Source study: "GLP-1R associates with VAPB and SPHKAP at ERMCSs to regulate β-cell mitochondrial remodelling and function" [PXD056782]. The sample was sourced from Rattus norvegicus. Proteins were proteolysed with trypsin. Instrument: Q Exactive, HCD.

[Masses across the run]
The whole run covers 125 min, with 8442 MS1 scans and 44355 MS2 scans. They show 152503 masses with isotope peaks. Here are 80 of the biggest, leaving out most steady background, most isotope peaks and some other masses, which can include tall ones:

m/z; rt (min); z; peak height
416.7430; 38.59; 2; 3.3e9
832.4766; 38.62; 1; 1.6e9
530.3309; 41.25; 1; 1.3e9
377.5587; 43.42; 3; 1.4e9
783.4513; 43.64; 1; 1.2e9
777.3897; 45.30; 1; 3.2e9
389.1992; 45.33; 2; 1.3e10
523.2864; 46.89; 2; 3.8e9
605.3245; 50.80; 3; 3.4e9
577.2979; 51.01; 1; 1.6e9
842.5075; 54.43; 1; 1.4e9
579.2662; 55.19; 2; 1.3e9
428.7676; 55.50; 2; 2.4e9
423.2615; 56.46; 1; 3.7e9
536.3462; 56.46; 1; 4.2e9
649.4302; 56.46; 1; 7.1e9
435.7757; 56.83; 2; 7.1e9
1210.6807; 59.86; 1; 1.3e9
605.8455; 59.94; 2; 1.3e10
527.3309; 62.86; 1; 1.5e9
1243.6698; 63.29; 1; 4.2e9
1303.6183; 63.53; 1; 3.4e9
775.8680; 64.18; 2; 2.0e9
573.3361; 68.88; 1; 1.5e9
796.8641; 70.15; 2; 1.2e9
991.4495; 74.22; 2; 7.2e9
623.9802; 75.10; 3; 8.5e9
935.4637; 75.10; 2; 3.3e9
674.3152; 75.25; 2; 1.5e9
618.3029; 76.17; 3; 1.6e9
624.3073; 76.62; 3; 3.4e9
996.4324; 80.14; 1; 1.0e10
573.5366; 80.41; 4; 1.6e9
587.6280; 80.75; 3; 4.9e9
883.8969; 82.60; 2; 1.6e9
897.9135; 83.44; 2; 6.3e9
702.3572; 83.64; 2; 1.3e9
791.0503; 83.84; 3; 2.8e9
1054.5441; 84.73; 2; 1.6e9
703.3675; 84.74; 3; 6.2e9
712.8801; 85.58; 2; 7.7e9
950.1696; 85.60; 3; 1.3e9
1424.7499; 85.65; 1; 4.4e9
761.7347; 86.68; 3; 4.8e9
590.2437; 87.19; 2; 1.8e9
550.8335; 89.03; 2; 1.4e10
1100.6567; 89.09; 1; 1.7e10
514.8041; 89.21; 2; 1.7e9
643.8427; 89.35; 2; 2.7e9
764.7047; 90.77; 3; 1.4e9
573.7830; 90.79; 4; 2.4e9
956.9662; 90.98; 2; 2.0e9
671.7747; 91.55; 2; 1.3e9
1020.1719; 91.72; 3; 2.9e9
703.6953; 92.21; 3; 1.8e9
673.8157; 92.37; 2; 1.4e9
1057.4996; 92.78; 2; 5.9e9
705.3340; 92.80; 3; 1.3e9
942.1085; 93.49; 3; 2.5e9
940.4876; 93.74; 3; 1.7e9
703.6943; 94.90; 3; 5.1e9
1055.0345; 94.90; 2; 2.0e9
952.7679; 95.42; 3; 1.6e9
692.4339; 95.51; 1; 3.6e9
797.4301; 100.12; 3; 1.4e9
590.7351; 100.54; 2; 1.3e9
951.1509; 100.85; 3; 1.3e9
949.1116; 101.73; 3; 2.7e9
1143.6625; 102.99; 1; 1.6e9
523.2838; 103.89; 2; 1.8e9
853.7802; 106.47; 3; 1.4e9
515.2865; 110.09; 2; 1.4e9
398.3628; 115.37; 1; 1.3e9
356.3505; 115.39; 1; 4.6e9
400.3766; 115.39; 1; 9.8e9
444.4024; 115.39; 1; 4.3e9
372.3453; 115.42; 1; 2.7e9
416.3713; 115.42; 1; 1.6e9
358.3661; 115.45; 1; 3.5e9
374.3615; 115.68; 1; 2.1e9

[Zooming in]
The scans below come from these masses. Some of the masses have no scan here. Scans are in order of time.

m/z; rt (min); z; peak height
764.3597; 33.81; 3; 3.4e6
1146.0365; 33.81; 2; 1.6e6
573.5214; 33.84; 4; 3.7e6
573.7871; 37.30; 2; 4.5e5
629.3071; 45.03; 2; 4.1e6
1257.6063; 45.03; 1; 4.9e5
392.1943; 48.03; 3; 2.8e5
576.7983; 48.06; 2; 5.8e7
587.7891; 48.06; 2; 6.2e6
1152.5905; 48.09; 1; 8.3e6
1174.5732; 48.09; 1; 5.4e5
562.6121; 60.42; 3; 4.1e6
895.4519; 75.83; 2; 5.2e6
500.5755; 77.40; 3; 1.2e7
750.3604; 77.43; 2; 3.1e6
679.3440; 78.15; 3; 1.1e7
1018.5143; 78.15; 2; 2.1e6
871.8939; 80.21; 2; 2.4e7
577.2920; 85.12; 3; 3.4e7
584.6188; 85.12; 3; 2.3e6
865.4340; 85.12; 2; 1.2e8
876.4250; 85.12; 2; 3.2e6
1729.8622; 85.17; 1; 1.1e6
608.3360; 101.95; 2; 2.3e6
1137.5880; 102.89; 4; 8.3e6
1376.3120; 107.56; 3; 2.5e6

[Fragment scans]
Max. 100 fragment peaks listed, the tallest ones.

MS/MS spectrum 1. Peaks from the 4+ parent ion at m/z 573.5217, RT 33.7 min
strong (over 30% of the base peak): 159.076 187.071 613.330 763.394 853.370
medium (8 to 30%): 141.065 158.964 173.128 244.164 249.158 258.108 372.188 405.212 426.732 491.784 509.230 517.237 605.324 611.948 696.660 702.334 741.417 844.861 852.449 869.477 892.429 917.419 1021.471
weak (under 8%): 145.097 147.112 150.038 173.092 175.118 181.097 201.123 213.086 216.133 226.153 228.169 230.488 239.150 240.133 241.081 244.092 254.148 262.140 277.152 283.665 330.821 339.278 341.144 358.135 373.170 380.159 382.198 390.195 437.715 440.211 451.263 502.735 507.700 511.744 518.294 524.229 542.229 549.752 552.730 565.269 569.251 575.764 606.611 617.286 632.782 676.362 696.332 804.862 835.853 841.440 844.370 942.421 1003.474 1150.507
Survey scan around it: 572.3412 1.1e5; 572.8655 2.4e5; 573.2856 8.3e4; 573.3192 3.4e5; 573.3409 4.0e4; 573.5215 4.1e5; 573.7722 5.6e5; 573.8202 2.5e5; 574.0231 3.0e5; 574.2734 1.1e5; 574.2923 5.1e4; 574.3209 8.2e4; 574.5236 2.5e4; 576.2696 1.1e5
Assigned peaks:
- y1 +K, 147.112
- y2 +D, 262.140
- y3 +Q, 390.195
- y4 +K, 518.294
- y5 +S, 605.324
- y6 +A, 676.362
- y7 +S, 763.394
- y7^2, 382.198
- y8 +E, 892.429
- y9 +E, 1021.471
- y10 +E, 1150.507
- y10^2, 575.764
- y11^2 +N, 632.782
- y14^2 +TEN, 804.862
- y15^2 +P, 853.370
- y15^3, 569.251
- y16^2 +K, 917.419
- y16^3, 611.948
- y19^3 +ATV, 702.334
- b2 +DA, 187.071
- b3 +A, 258.108
- y3-H2O, 372.188
- y3-NH3, 373.170
- y8-H2O^2, 437.715
- y9-H2O, 1003.474
- y9-NH3^2, 502.735
- y15-H2O^2, 844.370
- y15-NH3^2, 844.861
- b4-H2O, 341.144
- b5-H2O, 440.211
- b18-H2O^2, 942.421
- a2, 159.076
- internal AT-CO, 145.097
- internal AT, 173.092
- internal TV-CO, 173.128
- internal TV, 201.123
- internal SK, 216.133
- internal KP, 226.153
- internal VK, 228.169
- internal EN, 244.092
- internal ENN, 358.135
Potential peptides:
1) DAATVKPTENNEEESASKQDK [0.99]

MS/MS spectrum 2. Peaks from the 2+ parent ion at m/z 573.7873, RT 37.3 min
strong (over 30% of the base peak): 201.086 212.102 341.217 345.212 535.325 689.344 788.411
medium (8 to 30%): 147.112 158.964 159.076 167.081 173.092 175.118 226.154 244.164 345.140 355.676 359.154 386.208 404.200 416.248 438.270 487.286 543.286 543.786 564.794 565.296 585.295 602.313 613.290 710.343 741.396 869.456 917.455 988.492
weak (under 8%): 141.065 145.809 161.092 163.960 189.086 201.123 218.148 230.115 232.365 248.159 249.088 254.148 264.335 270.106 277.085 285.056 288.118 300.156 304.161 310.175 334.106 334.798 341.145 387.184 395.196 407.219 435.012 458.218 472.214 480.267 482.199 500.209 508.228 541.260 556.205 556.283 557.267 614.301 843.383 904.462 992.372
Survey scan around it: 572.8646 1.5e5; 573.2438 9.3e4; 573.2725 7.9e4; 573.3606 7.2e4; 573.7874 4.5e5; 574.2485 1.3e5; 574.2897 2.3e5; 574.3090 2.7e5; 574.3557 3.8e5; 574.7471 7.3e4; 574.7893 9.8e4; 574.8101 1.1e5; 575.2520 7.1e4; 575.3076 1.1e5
Assigned peaks:
- y1 +K, 147.112
- y2 +T, 248.159
- y3 +P, 345.212
- y4 +A, 416.248
- y5 +A, 487.286
- y6 +D, 602.313
- y7 +S, 689.344
- y8 +V, 788.411
- y9 +E, 917.455
- y10 +A, 988.492
- b2 +AS, 159.076
- b3 +A, 230.115
- b4 +E, 359.154
- b2-H2O, 141.065
- b3-H2O, 212.102
- b4-H2O, 341.145
- internal AE-CO, 173.092
- internal AE, 201.086
- internal SAE-H2O, 270.106
- internal SAE, 288.118
- internal AEV, 300.156
- internal SDAA, 345.140
- internal SAEV, 387.184
Potential peptides:
1) ASAEVSDAAPTK [0.99]

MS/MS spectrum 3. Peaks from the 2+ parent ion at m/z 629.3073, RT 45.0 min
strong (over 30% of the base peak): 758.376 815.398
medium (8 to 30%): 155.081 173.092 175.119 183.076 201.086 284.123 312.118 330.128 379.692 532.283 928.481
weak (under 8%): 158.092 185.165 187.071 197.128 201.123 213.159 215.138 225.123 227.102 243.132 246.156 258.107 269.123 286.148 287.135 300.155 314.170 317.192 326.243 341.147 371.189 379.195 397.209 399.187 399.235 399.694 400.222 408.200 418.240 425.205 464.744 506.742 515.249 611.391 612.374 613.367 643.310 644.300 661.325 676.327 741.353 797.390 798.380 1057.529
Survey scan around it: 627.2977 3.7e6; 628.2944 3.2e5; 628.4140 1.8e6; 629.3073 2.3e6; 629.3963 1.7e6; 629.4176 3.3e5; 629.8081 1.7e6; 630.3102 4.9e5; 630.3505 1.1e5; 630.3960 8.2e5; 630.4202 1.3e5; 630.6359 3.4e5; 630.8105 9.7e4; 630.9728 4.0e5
Assigned peaks:
- y1 +R, 175.119
- y2 +A, 246.156
- y3 +A, 317.192
- y4 +T, 418.240
- y5 +N, 532.283
- y6 +E, 661.325
- y7 +P, 758.376
- y7^2, 379.692
- y8 +G, 815.398
- y8^2, 408.200
- y9 +L, 928.481
- y9^2, 464.744
- y10 +E, 1057.529
- b2 +EA, 201.086
- b3 +E, 330.128
- y1-NH3, 158.092
- y6-H2O, 643.310
- y6-NH3, 644.300
- y7-NH3, 741.353
- y8-H2O, 797.390
- y8-NH3, 798.380
- y8-NH3^2, 399.694
- b2-H2O, 183.076
- b3-H2O, 312.118
- b4-H2O, 425.205
- a2, 173.092
- internal GP, 155.081
- internal EL-CO, 215.138
- internal EL-H2O, 225.123
- internal PE, 227.102
- internal EL, 243.132
- internal NTA-H2O, 269.123
- internal GPE, 284.123
- internal NTA, 287.135
- internal ELG, 300.155
- internal AEL, 314.170
- internal PEN, 341.147
- internal AELG, 371.189
- internal ELGP, 397.209
Potential peptides:
1) EAELGPENTAAR [0.99]

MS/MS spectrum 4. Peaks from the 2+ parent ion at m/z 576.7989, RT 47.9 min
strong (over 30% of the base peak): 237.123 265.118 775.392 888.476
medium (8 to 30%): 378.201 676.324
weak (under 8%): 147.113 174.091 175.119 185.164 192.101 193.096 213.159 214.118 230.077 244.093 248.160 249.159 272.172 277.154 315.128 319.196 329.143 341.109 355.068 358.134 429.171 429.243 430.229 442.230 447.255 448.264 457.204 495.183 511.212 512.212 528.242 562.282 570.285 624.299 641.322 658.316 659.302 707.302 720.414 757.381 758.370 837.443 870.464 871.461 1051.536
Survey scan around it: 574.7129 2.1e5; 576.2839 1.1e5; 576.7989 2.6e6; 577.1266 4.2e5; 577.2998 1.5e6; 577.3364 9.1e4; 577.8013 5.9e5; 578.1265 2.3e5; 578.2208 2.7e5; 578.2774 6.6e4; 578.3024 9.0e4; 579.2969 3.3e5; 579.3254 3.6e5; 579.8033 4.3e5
Assigned peaks:
- y1 +K, 147.113
- y2 +T, 248.160
- y3 +A, 319.196
- y4 +Q, 447.255
- y5 +D, 562.282
- y6 +N, 676.324
- y7 +V, 775.392
- y8 +L, 888.476
- y9 +Y, 1051.536
- b2 +TY, 265.118
- b3 +L, 378.201
- y4-H2O, 429.243
- y4-NH3, 430.229
- y6-H2O, 658.316
- y6-NH3, 659.302
- y7-H2O, 757.381
- y7-NH3, 758.370
- y8-H2O, 870.464
- a2, 237.123
- internal LV-CO, 185.164
- internal LV, 213.159
- internal VN, 214.118
- internal ND, 230.077
- internal DQ, 244.093
- internal YL-CO, 249.159
- internal YL, 277.154
- internal DQA, 315.128
- internal VND, 329.143
- internal NDQ, 358.134
- internal NDQA, 429.171
- internal LVND, 442.230
- internal VNDQ, 457.204
Potential peptides:
1) TYLVNDQATK [0.99]

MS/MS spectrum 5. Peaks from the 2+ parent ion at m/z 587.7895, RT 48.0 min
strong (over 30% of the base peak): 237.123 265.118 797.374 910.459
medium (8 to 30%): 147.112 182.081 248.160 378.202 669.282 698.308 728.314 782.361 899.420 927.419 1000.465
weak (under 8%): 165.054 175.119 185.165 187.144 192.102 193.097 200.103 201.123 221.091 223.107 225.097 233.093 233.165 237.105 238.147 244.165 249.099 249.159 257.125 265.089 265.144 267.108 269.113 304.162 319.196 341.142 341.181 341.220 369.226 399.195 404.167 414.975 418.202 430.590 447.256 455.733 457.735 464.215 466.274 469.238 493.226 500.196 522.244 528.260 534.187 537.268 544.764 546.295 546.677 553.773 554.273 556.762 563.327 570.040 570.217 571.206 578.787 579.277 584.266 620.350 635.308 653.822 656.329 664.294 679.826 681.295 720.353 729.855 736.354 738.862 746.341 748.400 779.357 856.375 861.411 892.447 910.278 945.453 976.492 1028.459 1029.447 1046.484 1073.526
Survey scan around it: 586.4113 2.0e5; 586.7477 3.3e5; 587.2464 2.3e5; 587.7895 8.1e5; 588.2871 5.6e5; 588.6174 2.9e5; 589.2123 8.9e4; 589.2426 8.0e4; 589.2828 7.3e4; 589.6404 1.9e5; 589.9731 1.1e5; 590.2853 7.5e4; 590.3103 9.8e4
Compared with scan 4, the neutral mass is about 21.98 Da heavier. Shared peaks include that scan's b2, b3, y1, y2, y3 and y4. Shifted by that mass: that scan's y5 to 584.266, y6 to 698.308, y7 to 797.374, y8 to 910.459, y9 to 1073.526.
Assigned peaks:
- y1 +K, 147.112
- y2 +T, 248.160
- y3 +A, 319.196
- y4 +Q, 447.256
- y5 +D[Cation:Na], 584.266
- y6 +N, 698.308
- y7 +V, 797.374
- y7^2, 399.195
- y8 +L, 910.459
- y8^2, 455.733
- y9 +Y, 1073.526
- y9^2, 537.268
- b2 +TY, 265.118
- b3 +L, 378.202
- b6 +VND[Cation:Na], 728.314
- b7 +Q, 856.375
- b8 +A, 927.419
- b9 +T, 1028.459
- y6-NH3^2, 341.142
- y7-H2O, 779.357
- y8-H2O, 892.447
- y9-H2O^2, 528.260
- a2, 237.123
- a8, 899.420
- a9, 1000.465
- parent-H2O^2, 578.787
- parent-NH3^2, 579.277
- internal QA, 200.103
Potential peptides:
1) TYLVNDQATK with a sodium ion in place of a proton (+21.982 Da); the site is not settled [0.90]

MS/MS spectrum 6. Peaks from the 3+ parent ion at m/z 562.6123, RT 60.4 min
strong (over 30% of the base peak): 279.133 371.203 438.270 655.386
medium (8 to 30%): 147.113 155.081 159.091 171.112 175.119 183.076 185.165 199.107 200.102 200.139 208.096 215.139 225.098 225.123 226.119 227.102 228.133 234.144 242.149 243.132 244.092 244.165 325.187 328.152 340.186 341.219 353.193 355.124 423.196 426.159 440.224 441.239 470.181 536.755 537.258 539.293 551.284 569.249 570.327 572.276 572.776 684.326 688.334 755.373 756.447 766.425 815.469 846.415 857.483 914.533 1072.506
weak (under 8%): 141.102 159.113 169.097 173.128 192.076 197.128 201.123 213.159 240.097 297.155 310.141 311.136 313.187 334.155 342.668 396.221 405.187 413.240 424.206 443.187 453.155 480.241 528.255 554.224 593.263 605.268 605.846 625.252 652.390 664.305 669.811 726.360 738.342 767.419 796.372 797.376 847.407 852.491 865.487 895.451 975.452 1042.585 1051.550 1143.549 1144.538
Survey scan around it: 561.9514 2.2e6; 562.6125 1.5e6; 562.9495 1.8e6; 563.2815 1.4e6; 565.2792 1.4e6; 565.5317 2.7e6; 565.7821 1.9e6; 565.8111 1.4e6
Assigned peaks:
- y1 +K, 147.113
- y2 +S, 234.144
- y3 +H, 371.203
- y5 +VC[Dioxidation], 605.268
- b2 +LQ, 242.149
- b3 +A, 313.187
- b4 +Q, 441.239
- b6 +QD, 684.326
- y3-H2O, 353.193
- b2-NH3, 225.123
- b7-NH3, 738.342
Potential peptides:
1) LQAQQDAVNIVC[Dioxidation]HSK [0.85]

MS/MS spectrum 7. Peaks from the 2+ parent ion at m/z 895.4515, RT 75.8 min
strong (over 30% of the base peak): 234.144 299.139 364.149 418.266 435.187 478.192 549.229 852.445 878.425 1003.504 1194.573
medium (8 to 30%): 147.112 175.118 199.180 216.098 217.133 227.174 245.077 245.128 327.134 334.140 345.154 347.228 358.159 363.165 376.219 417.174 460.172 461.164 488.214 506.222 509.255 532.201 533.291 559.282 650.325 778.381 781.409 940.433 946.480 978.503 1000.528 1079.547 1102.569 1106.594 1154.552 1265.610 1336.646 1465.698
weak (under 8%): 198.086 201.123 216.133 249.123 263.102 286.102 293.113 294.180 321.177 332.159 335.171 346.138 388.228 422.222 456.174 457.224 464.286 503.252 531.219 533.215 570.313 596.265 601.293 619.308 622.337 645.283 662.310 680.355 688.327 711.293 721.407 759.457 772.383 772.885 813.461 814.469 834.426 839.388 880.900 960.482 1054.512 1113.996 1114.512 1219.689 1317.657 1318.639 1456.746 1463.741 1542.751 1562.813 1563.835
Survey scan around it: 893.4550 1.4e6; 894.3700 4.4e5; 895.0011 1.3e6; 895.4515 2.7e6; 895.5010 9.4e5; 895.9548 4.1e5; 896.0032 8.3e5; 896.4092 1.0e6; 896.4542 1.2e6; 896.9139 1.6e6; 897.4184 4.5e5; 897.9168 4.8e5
Assigned peaks:
- y1 +K, 147.112
- y3 +TQ, 376.219
- y9, 946.480
- y10 +G, 1003.504
- y11 +V, 1102.569
- y13 +SQ, 1317.657
- b6, 688.327
- y13-H2O^2, 650.325
- y15-H2O^2, 772.383
- y15-NH3^2, 772.885
- a2, 201.123
Potential peptides:
1) LDPFSQVGPGSETVTQK [0.90]
Apparently also in the isolation window: IIVDELKQEVISTSSK (2+), giving b2 227.174, y2 234.144, y3 321.177, y4 422.222, y5 509.255, b5 570.313, y6 622.337, y7 721.407, y9 978.503, y10 1106.594, y11 1219.689, y14 1562.813

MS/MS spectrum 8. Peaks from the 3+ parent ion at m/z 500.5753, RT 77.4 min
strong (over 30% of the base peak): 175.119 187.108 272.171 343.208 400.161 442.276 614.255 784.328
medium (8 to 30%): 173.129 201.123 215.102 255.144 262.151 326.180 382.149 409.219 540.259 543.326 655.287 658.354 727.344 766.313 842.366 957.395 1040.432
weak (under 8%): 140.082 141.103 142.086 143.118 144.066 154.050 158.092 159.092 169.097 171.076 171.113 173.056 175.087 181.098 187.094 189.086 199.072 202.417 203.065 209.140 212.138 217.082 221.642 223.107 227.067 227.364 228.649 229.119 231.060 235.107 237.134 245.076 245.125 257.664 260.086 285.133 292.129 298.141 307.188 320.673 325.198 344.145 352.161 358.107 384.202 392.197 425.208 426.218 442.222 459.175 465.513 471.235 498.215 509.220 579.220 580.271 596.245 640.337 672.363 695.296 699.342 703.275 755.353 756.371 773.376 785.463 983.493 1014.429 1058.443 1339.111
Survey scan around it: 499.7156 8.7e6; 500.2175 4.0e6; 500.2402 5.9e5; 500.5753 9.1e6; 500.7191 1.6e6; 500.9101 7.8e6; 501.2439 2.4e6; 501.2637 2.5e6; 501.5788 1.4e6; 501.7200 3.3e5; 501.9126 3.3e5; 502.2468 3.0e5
Assigned peaks:
- y1 +R, 175.119
- y2 +P, 272.171
- y3 +A, 343.208
- y4 +V, 442.276
- y4^2, 221.642
- y5 +T, 543.326
- y6 +D, 658.354
- y7 +D, 773.376
- b3 +DFH, 400.161
- b5 +VD, 614.255
- b6 +L, 727.344
- b7 +D, 842.366
- b8 +D, 957.395
- b9 +T, 1058.443
- y1-NH3, 158.092
- y2-NH3, 255.144
- y3-H2O, 325.198
- y3-NH3, 326.180
- y6-H2O, 640.337
- y6-H2O^2, 320.673
- b3-H2O, 382.149
- b5-H2O, 596.245
- b9-H2O, 1040.432
- a2, 235.107
- a6, 699.342
- internal AP-CO, 141.103
- internal VA-CO, 143.118
- internal AP, 169.097
- internal VA, 171.113
- internal TV-CO, 173.129
- internal VD-CO, 187.108
- internal DT-CO, 189.086
- internal DT-H2O, 199.072
- internal TV, 201.123
- internal DD-CO, 203.065
- internal HV-CO, 209.140
- internal VD, 215.102
- internal DT, 217.082
- internal DL, 229.119
- internal DD, 231.060
- internal HV, 237.134
- internal FH, 285.133
- internal DLD, 344.145
- internal HVD, 352.161
- internal FHV, 384.202
- internal DLDD, 459.175
Potential peptides:
1) DFHVDLDDTVAPR [0.99]

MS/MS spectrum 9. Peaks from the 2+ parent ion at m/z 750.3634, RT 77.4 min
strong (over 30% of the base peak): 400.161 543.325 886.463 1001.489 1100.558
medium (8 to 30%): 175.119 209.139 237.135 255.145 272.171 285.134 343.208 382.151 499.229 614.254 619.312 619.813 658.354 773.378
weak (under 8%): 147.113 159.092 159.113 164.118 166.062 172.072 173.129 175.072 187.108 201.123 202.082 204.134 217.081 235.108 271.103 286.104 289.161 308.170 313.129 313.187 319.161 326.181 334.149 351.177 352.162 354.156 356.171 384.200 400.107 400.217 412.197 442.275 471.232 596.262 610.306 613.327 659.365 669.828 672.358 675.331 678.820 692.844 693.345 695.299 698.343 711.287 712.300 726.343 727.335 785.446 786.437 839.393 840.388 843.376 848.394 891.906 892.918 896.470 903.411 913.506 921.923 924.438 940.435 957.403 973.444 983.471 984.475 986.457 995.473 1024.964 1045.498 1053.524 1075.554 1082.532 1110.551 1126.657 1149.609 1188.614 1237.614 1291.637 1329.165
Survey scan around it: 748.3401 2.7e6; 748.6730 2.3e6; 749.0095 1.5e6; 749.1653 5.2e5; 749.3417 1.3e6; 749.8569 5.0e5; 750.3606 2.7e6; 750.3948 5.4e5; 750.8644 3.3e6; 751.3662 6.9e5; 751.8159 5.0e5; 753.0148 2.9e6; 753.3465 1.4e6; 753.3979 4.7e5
Same neutral mass as scan 8, in a different charge state and at about the same time. Shared peaks include that scan's b8, y1, y2, y3, y4, y5, y6 and y7.
Assigned peaks:
- y1 +R, 175.119
- y2 +P, 272.171
- y3 +A, 343.208
- y4 +V, 442.275
- y5 +T, 543.325
- y6 +D, 658.354
- y7 +D, 773.378
- y8 +L, 886.463
- y9 +D, 1001.489
- y10 +V, 1100.558
- y11 +H, 1237.614
- y11^2, 619.312
- y12^2 +F, 692.844
- b3 +DFH, 400.161
- b4 +V, 499.229
- b5 +D, 614.254
- b6 +L, 727.335
- b8 +DD, 957.403
- y2-NH3, 255.145
- y3-NH3, 326.181
- y9-H2O, 983.471
- y11-H2O^2, 610.306
- b3-H2O, 382.151
- a2, 235.108
- a4, 471.232
- internal TV-CO, 173.129
- internal TV, 201.123
- internal HV-CO, 209.139
- internal DT, 217.081
- internal HV, 237.135
- internal FH, 285.134
- internal HVD, 352.162
- internal FHV, 384.200
- y11^2+i, 619.813
- y9-H2O+i, 984.475
Potential peptides:
1) DFHVDLDDTVAPR [0.99]

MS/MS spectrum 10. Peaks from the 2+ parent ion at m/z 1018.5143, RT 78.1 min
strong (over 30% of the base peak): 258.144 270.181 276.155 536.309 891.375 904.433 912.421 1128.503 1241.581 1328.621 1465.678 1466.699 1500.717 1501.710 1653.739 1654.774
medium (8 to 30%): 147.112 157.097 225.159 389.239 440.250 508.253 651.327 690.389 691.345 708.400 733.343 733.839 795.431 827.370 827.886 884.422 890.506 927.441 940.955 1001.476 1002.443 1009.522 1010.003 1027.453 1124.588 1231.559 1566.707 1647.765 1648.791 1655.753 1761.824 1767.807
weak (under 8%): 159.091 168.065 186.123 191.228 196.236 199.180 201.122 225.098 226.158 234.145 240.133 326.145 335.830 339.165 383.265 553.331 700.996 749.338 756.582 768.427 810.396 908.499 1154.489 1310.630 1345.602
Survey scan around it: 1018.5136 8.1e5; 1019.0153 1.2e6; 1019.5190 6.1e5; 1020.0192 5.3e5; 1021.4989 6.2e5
Assigned peaks:
- y1 +K, 147.112
- y2 +E, 276.155
- y3 +L, 389.239
- y4 +F, 536.309
- y5 +D, 651.327
- y8 +SSS, 912.421
- y9 +D, 1027.453
- y10 +T, 1128.503
- y11 +L, 1241.581
- y12 +S, 1328.621
- y13 +H, 1465.678
- y13^2, 733.343
- y14 +T, 1566.707
- y15 +S, 1653.739
- y15^2, 827.370
- b2 +GV, 157.097
- b3 +I, 270.181
- b4 +I, 383.265
- b7 +STH, 708.400
- b8 +S, 795.431
- b11 +LTD, 1124.588
- b15, 1500.717
- b16 +F, 1647.765
- y2-H2O, 258.144
- b6-H2O, 553.331
- b7-H2O, 690.389
- b9-H2O, 890.506
- parent-H2O^2, 1009.522
- parent-NH3^2, 1010.003
- internal IS, 201.122
- internal HS, 225.098
- internal STH, 326.145
- y13^2+i, 733.839
- b15+i, 1501.710
Potential peptides:
1) GVIISTHSLTDSSSDFLEK [0.99]

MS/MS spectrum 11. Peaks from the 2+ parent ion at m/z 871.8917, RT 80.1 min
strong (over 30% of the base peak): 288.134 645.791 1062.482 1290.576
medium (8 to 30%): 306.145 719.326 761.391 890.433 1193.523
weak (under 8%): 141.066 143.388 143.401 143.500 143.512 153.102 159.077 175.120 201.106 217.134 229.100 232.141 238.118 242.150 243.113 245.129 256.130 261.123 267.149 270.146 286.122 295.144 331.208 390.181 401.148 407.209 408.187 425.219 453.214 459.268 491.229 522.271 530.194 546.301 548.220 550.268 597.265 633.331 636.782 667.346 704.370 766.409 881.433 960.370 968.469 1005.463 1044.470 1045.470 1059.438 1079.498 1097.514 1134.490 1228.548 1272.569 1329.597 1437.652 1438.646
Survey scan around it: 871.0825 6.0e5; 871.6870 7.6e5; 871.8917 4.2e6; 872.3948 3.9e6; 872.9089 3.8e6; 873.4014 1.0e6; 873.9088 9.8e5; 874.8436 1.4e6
Assigned peaks:
- y1 +R, 175.120
- y2 +G, 232.141
- y3 +V, 331.208
- y4 +Q, 459.268
- y5 +S, 546.301
- y6 +S, 633.331
- y7 +A, 704.370
- y8 +G, 761.391
- y9 +E, 890.433
- y10 +D, 1005.463
- y11 +G, 1062.482
- y12 +M, 1193.523
- y12^2, 597.265
- y13 +P, 1290.576
- y13^2, 645.791
- y14 +F, 1437.652
- y14^2, 719.326
- b2 +GT, 159.077
- b3 +F, 306.145
- b4 +F, 453.214
- b5 +P, 550.268
- y11-H2O, 1044.470
- y13-H2O, 1272.569
- y13-H2O^2, 636.782
- b2-H2O, 141.066
- b3-H2O, 288.134
- a4, 425.219
- a5, 522.271
- internal PM-CO, 201.106
- internal FP-CO, 217.134
- internal PM, 229.100
- internal FP, 245.129
- internal FF-CO, 267.149
- internal PMG, 286.122
- internal FF, 295.144
- internal PMGD, 401.148
- internal PMGDE, 530.194
- y11-H2O+i, 1045.470
- y14+i, 1438.646
Potential peptides:
1) GTFFPMGDEGASSQVGR [0.99]

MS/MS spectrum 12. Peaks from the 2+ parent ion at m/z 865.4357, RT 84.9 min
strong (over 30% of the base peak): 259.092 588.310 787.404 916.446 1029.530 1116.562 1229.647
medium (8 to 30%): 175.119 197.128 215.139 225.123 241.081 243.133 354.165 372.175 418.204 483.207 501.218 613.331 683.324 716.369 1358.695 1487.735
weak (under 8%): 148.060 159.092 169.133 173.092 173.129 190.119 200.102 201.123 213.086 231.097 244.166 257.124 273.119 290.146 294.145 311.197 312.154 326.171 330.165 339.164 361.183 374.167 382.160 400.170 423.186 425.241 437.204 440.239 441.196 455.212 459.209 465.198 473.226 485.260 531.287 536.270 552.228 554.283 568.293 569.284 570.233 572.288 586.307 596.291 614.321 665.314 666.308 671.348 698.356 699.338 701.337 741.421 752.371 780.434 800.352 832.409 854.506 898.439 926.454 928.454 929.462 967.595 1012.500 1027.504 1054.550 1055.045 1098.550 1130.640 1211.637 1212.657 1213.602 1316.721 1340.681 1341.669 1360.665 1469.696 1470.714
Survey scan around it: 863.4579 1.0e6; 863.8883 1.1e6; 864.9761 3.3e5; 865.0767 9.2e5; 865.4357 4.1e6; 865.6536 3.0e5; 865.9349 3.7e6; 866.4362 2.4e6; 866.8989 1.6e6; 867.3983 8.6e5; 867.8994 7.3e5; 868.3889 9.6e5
Assigned peaks:
- y1 +R, 175.119
- y2 +D, 290.146
- y3 +A, 361.183
- y4 +G, 418.204
- y5 +I, 531.287
- y6 +G, 588.310
- y7 +Q, 716.369
- y8 +A, 787.404
- y9 +E, 916.446
- y10 +L, 1029.530
- y11 +S, 1116.562
- y12 +L, 1229.647
- y13 +E, 1358.695
- y14 +E, 1487.735
- b2 +EL, 243.133
- b3 +E, 372.175
- b4 +E, 501.218
- b6 +LS, 701.337
- y2-NH3, 273.119
- y7-H2O, 698.356
- y7-NH3, 699.338
- y9-H2O, 898.439
- y10-NH3, 1012.500
- y11-H2O, 1098.550
- y12-H2O, 1211.637
- y13-H2O, 1340.681
- y13-NH3, 1341.669
- y14-NH3, 1470.714
- b2-H2O, 225.123
- b3-H2O, 354.165
- b4-H2O, 483.207
- b5-H2O, 596.291
- b6-H2O, 683.324
- a2, 215.139
- a4, 473.226
- internal LS-CO, 173.129
- internal AQ, 200.102
- internal LS, 201.123
- internal EE-CO, 231.097
- internal EE-H2O, 241.081
- internal AQG, 257.124
- internal EE, 259.092
- internal ELS-H2O, 312.154
- internal ELS, 330.165
- internal EELS, 459.209
- internal LEEL, 485.260
Potential peptides:
1) ELEELSLEAQGIGADR [0.99]

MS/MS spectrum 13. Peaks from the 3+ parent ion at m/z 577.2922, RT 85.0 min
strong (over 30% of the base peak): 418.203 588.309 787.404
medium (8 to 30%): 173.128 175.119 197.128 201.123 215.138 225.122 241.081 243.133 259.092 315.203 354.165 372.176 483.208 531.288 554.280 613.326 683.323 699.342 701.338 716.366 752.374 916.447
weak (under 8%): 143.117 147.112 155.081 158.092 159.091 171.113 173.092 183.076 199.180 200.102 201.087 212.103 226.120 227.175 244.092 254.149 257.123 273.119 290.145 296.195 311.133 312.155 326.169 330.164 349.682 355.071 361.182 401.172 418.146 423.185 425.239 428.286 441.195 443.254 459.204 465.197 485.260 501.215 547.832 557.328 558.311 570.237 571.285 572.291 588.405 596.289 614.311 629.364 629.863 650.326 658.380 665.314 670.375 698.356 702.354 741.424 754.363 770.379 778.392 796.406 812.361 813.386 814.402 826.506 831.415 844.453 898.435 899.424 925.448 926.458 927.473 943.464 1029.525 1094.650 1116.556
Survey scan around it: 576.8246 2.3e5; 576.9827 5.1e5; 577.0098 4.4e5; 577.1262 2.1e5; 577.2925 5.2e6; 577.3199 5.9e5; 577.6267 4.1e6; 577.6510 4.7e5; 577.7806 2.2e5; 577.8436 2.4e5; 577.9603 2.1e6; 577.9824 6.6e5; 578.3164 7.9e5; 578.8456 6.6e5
Same neutral mass as scan 12, in a different charge state and at about the same time. The peaks in common include that scan's y4, y5, y6, y7, y8, y9, y10 and y11.
Assigned peaks:
- y1 +R, 175.119
- y2 +D, 290.145
- y3 +A, 361.182
- y4 +G, 418.203
- y5 +I, 531.288
- y6 +G, 588.309
- y7 +Q, 716.366
- y8 +A, 787.404
- y9 +E, 916.447
- y10 +L, 1029.525
- y11 +S, 1116.556
- b2 +EL, 243.133
- b3 +E, 372.176
- b4 +E, 501.215
- b6 +LS, 701.338
- b8 +LE, 943.464
- y1-NH3, 158.092
- y2-NH3, 273.119
- y4-NH3, 401.172
- y7-H2O, 698.356
- y7-NH3, 699.342
- y7-H2O^2, 349.682
- y8-NH3, 770.379
- y9-H2O, 898.435
- y9-NH3, 899.424
- b2-H2O, 225.122
- b3-H2O, 354.165
- b4-H2O, 483.208
- b5-H2O, 596.289
- b6-H2O, 683.323
- b7-H2O, 796.406
- b8-H2O, 925.448
- a2, 215.138
- parent-H2O^3, 571.285
- internal GI-CO, 143.117
- internal GI, 171.113
- internal EA-CO, 173.092
- internal LS-CO, 173.128
- internal EA-H2O, 183.076
- internal AQ, 200.102
- internal EA, 201.087
- internal LS, 201.123
- internal EE-H2O, 241.081
- internal GAD, 244.092
- internal AQG, 257.123
- internal EE, 259.092
- internal ELS-H2O, 312.155
- internal ELS, 330.164
- internal EELS, 459.204
- internal LEEL, 485.260
Potential peptides:
1) ELEELSLEAQGIGADR [0.99]

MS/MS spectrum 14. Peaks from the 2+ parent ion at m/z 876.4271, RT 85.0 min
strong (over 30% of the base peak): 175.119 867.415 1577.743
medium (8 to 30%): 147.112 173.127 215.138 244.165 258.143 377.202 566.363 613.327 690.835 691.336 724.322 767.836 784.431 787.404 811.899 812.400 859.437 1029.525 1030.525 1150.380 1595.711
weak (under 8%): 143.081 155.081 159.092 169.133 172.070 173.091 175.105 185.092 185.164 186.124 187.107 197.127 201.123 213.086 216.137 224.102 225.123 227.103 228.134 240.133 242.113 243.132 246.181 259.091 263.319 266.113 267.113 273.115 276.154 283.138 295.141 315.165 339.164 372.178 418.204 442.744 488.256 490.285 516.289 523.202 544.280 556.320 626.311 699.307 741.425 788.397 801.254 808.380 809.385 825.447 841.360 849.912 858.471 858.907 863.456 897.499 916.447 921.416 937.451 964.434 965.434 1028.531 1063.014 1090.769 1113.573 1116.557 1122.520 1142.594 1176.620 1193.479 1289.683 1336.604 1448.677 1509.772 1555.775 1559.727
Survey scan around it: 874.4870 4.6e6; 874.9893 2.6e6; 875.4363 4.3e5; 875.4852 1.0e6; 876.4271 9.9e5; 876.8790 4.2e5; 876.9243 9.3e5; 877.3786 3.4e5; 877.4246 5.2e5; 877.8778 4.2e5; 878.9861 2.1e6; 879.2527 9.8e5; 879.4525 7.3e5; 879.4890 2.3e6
Against scan 12, the neutral mass is about 21.98 Da heavier. Shared peaks include that scan's b2, b3, y1, y4, y8, y9, y10 and y11. Shifted by that mass: scan 12's b4 to 523.202.
Assigned peaks:
- y1 +R, 175.119
- y4 +GAD, 418.204
- y8, 787.404
- y9 +E, 916.447
- y10 +L, 1029.525
- y11 +S, 1116.557
- y13^2 +E[Cation:Na]L, 690.835
- y15^2 +LE, 811.899
- b2 +EL, 243.132
- b3 +E, 372.178
- b4 +E[Cation:Na], 523.202
- b8, 965.434
- b15, 1577.743
- y2-NH3, 273.115
- b2-H2O, 225.123
- b15-H2O, 1559.727
- a2, 215.138
- a8, 937.451
- parent-H2O^2, 867.415
- internal LS-CO, 173.127
- internal LS, 201.123
- internal GIG, 228.134
- y13^2+i, 691.336
- y15^2+i, 812.400
- y10+i, 1030.525
Potential peptides:
1) ELEELSLEAQGIGADR with a sodium ion in place of a proton (+21.982 Da) (unlocalised) [0.90]

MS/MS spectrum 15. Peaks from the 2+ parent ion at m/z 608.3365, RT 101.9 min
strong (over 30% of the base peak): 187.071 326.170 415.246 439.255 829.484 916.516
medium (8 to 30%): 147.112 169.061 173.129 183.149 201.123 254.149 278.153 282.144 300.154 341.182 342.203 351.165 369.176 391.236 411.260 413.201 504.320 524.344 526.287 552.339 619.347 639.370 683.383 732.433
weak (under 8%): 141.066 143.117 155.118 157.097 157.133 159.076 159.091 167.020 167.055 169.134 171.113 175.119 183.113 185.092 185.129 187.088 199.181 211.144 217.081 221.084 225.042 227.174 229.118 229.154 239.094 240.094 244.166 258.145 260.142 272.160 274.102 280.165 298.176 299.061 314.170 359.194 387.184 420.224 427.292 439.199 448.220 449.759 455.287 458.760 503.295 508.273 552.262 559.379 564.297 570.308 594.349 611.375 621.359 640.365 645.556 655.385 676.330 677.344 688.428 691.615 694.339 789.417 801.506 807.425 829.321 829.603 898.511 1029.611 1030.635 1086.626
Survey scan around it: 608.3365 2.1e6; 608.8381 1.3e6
Assigned peaks:
- y1 +K, 147.112
- y2 +M, 278.153
- y3 +L, 391.236
- y4 +L, 504.320
- y5 +D, 619.347
- y6 +L, 732.433
- y7 +P, 829.484
- y7^2, 415.246
- y8 +S, 916.516
- y8^2, 458.760
- y10 +GL, 1086.626
- b2 +EG, 187.071
- b3 +L, 300.154
- b4 +S, 387.184
- y2-H2O, 260.142
- y8-H2O, 898.511
- y8-H2O^2, 449.759
- b2-H2O, 169.061
- b3-H2O, 282.144
- b4-H2O, 369.176
- b7-H2O, 694.339
- b8-H2O, 807.425
- a2, 159.076
- a3, 272.160
- a4, 359.194
- internal GL-CO, 143.117
- internal SP-CO, 157.097
- internal GL, 171.113
- internal LS-CO, 173.129
- internal LS-H2O, 183.113
- internal PL-CO, 183.149
- internal SP, 185.092
- internal LL-CO, 199.181
- internal LS, 201.123
- internal PL, 211.144
- internal LL, 227.174
- internal LD, 229.118
- internal GLS, 258.145
- internal LSP-H2O, 280.165
- internal LSP, 298.176
- internal PLD, 326.170
- internal LDL, 342.203
- internal LSPL, 411.260
- internal SPLD, 413.201
- internal PLDL, 439.255
- internal LDLL, 455.287
- internal PLDLL, 552.339
- internal PLDLLM, 683.383
Potential peptides:
1) EGLSPLDLLMK [0.99]

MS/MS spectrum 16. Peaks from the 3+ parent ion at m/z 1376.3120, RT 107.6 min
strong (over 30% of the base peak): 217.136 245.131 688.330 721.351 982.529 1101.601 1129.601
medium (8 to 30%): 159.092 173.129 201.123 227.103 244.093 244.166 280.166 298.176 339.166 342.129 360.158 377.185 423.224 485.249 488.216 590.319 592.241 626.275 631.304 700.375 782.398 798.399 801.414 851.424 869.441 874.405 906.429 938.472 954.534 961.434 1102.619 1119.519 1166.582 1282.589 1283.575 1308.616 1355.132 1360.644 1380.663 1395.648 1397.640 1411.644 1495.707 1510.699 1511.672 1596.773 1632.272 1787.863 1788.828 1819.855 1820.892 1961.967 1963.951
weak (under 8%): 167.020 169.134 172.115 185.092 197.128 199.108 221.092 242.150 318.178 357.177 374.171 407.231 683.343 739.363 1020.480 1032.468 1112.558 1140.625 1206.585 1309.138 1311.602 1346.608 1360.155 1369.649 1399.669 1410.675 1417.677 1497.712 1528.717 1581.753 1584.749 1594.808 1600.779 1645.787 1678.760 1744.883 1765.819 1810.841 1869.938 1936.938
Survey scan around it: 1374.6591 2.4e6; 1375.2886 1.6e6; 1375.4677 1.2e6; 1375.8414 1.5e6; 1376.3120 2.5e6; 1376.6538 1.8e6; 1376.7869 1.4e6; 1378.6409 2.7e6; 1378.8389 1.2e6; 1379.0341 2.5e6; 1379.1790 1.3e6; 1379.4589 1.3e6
Assigned peaks:
- y3 +NGK, 318.178
- y6 +PTD, 631.304
- y7 +G, 688.330
- y8 +W, 874.405
- y9 +S, 961.434
- y10 +A, 1032.468
- y11 +S, 1119.519
- y12 +Y, 1282.589
- y13 +I, 1395.648
- y14 +D, 1510.699
- y25^2, 1346.608
- y29^2, 1581.753
- y30^2 +T, 1632.272
- y33^2 +PFM, 1819.855
- b2 +ML, 245.131
- b3 +D, 360.158
- b4 +Q, 488.216
- b23^2, 1308.616
- y33-H2O^2, 1810.841
- b26-NH3^2, 1495.707
- b32-H2O^2, 1787.863
- a2, 217.136
- internal LDQ, 357.177
- internal PFMTD, 592.241
- imm. W, 159.092
Potential peptides:
1) MLDQPFMTDIIEASSISHM[Oxidation]PQ[Deamidated]LIDIYSASWGPTDNGK picked at isotope +1 [0.85]

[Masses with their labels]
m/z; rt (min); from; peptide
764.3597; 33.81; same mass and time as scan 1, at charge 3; DAATVKPTENNEEESASKQDK
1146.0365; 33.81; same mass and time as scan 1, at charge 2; DAATVKPTENNEEESASKQDK
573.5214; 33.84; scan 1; DAATVKPTENNEEESASKQDK
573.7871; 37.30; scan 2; ASAEVSDAAPTK
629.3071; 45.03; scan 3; EAELGPENTAAR
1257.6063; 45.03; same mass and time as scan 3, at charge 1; EAELGPENTAAR
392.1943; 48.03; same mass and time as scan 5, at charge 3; TYLVNDQATK, carrying a sodium ion in place of a proton (+21.982 Da) at an undetermined site
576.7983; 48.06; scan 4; TYLVNDQATK
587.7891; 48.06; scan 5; TYLVNDQATK with a sodium ion in place of a proton (+21.982 Da) (unlocalised)
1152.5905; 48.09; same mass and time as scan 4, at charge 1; TYLVNDQATK
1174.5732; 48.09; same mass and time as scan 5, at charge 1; TYLVNDQATK and a sodium ion in place of a proton (+21.982 Da), position not fixed by the fragments
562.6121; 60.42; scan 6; LQAQQDAVNIVC[Dioxidation]HSK
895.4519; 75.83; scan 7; LDPFSQVGPGSETVTQK
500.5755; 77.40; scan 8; DFHVDLDDTVAPR
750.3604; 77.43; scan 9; DFHVDLDDTVAPR
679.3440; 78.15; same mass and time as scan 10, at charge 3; GVIISTHSLTDSSSDFLEK
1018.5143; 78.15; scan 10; GVIISTHSLTDSSSDFLEK
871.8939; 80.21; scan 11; GTFFPMGDEGASSQVGR
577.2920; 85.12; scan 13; ELEELSLEAQGIGADR
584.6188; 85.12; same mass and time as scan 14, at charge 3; ELEELSLEAQGIGADR, carrying a sodium ion in place of a proton (+21.982 Da) at an undetermined site
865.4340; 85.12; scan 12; ELEELSLEAQGIGADR
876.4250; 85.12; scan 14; ELEELSLEAQGIGADR, carrying a sodium ion in place of a proton (+21.982 Da) at an undetermined site
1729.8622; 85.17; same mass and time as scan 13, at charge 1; ELEELSLEAQGIGADR
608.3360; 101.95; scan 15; EGLSPLDLLMK
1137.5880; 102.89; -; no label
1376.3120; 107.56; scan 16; MLDQPFMTDIIEASSISHM[Oxidation]PQ[Deamidated]LIDIYSASWGPTDNGK picked at isotope +1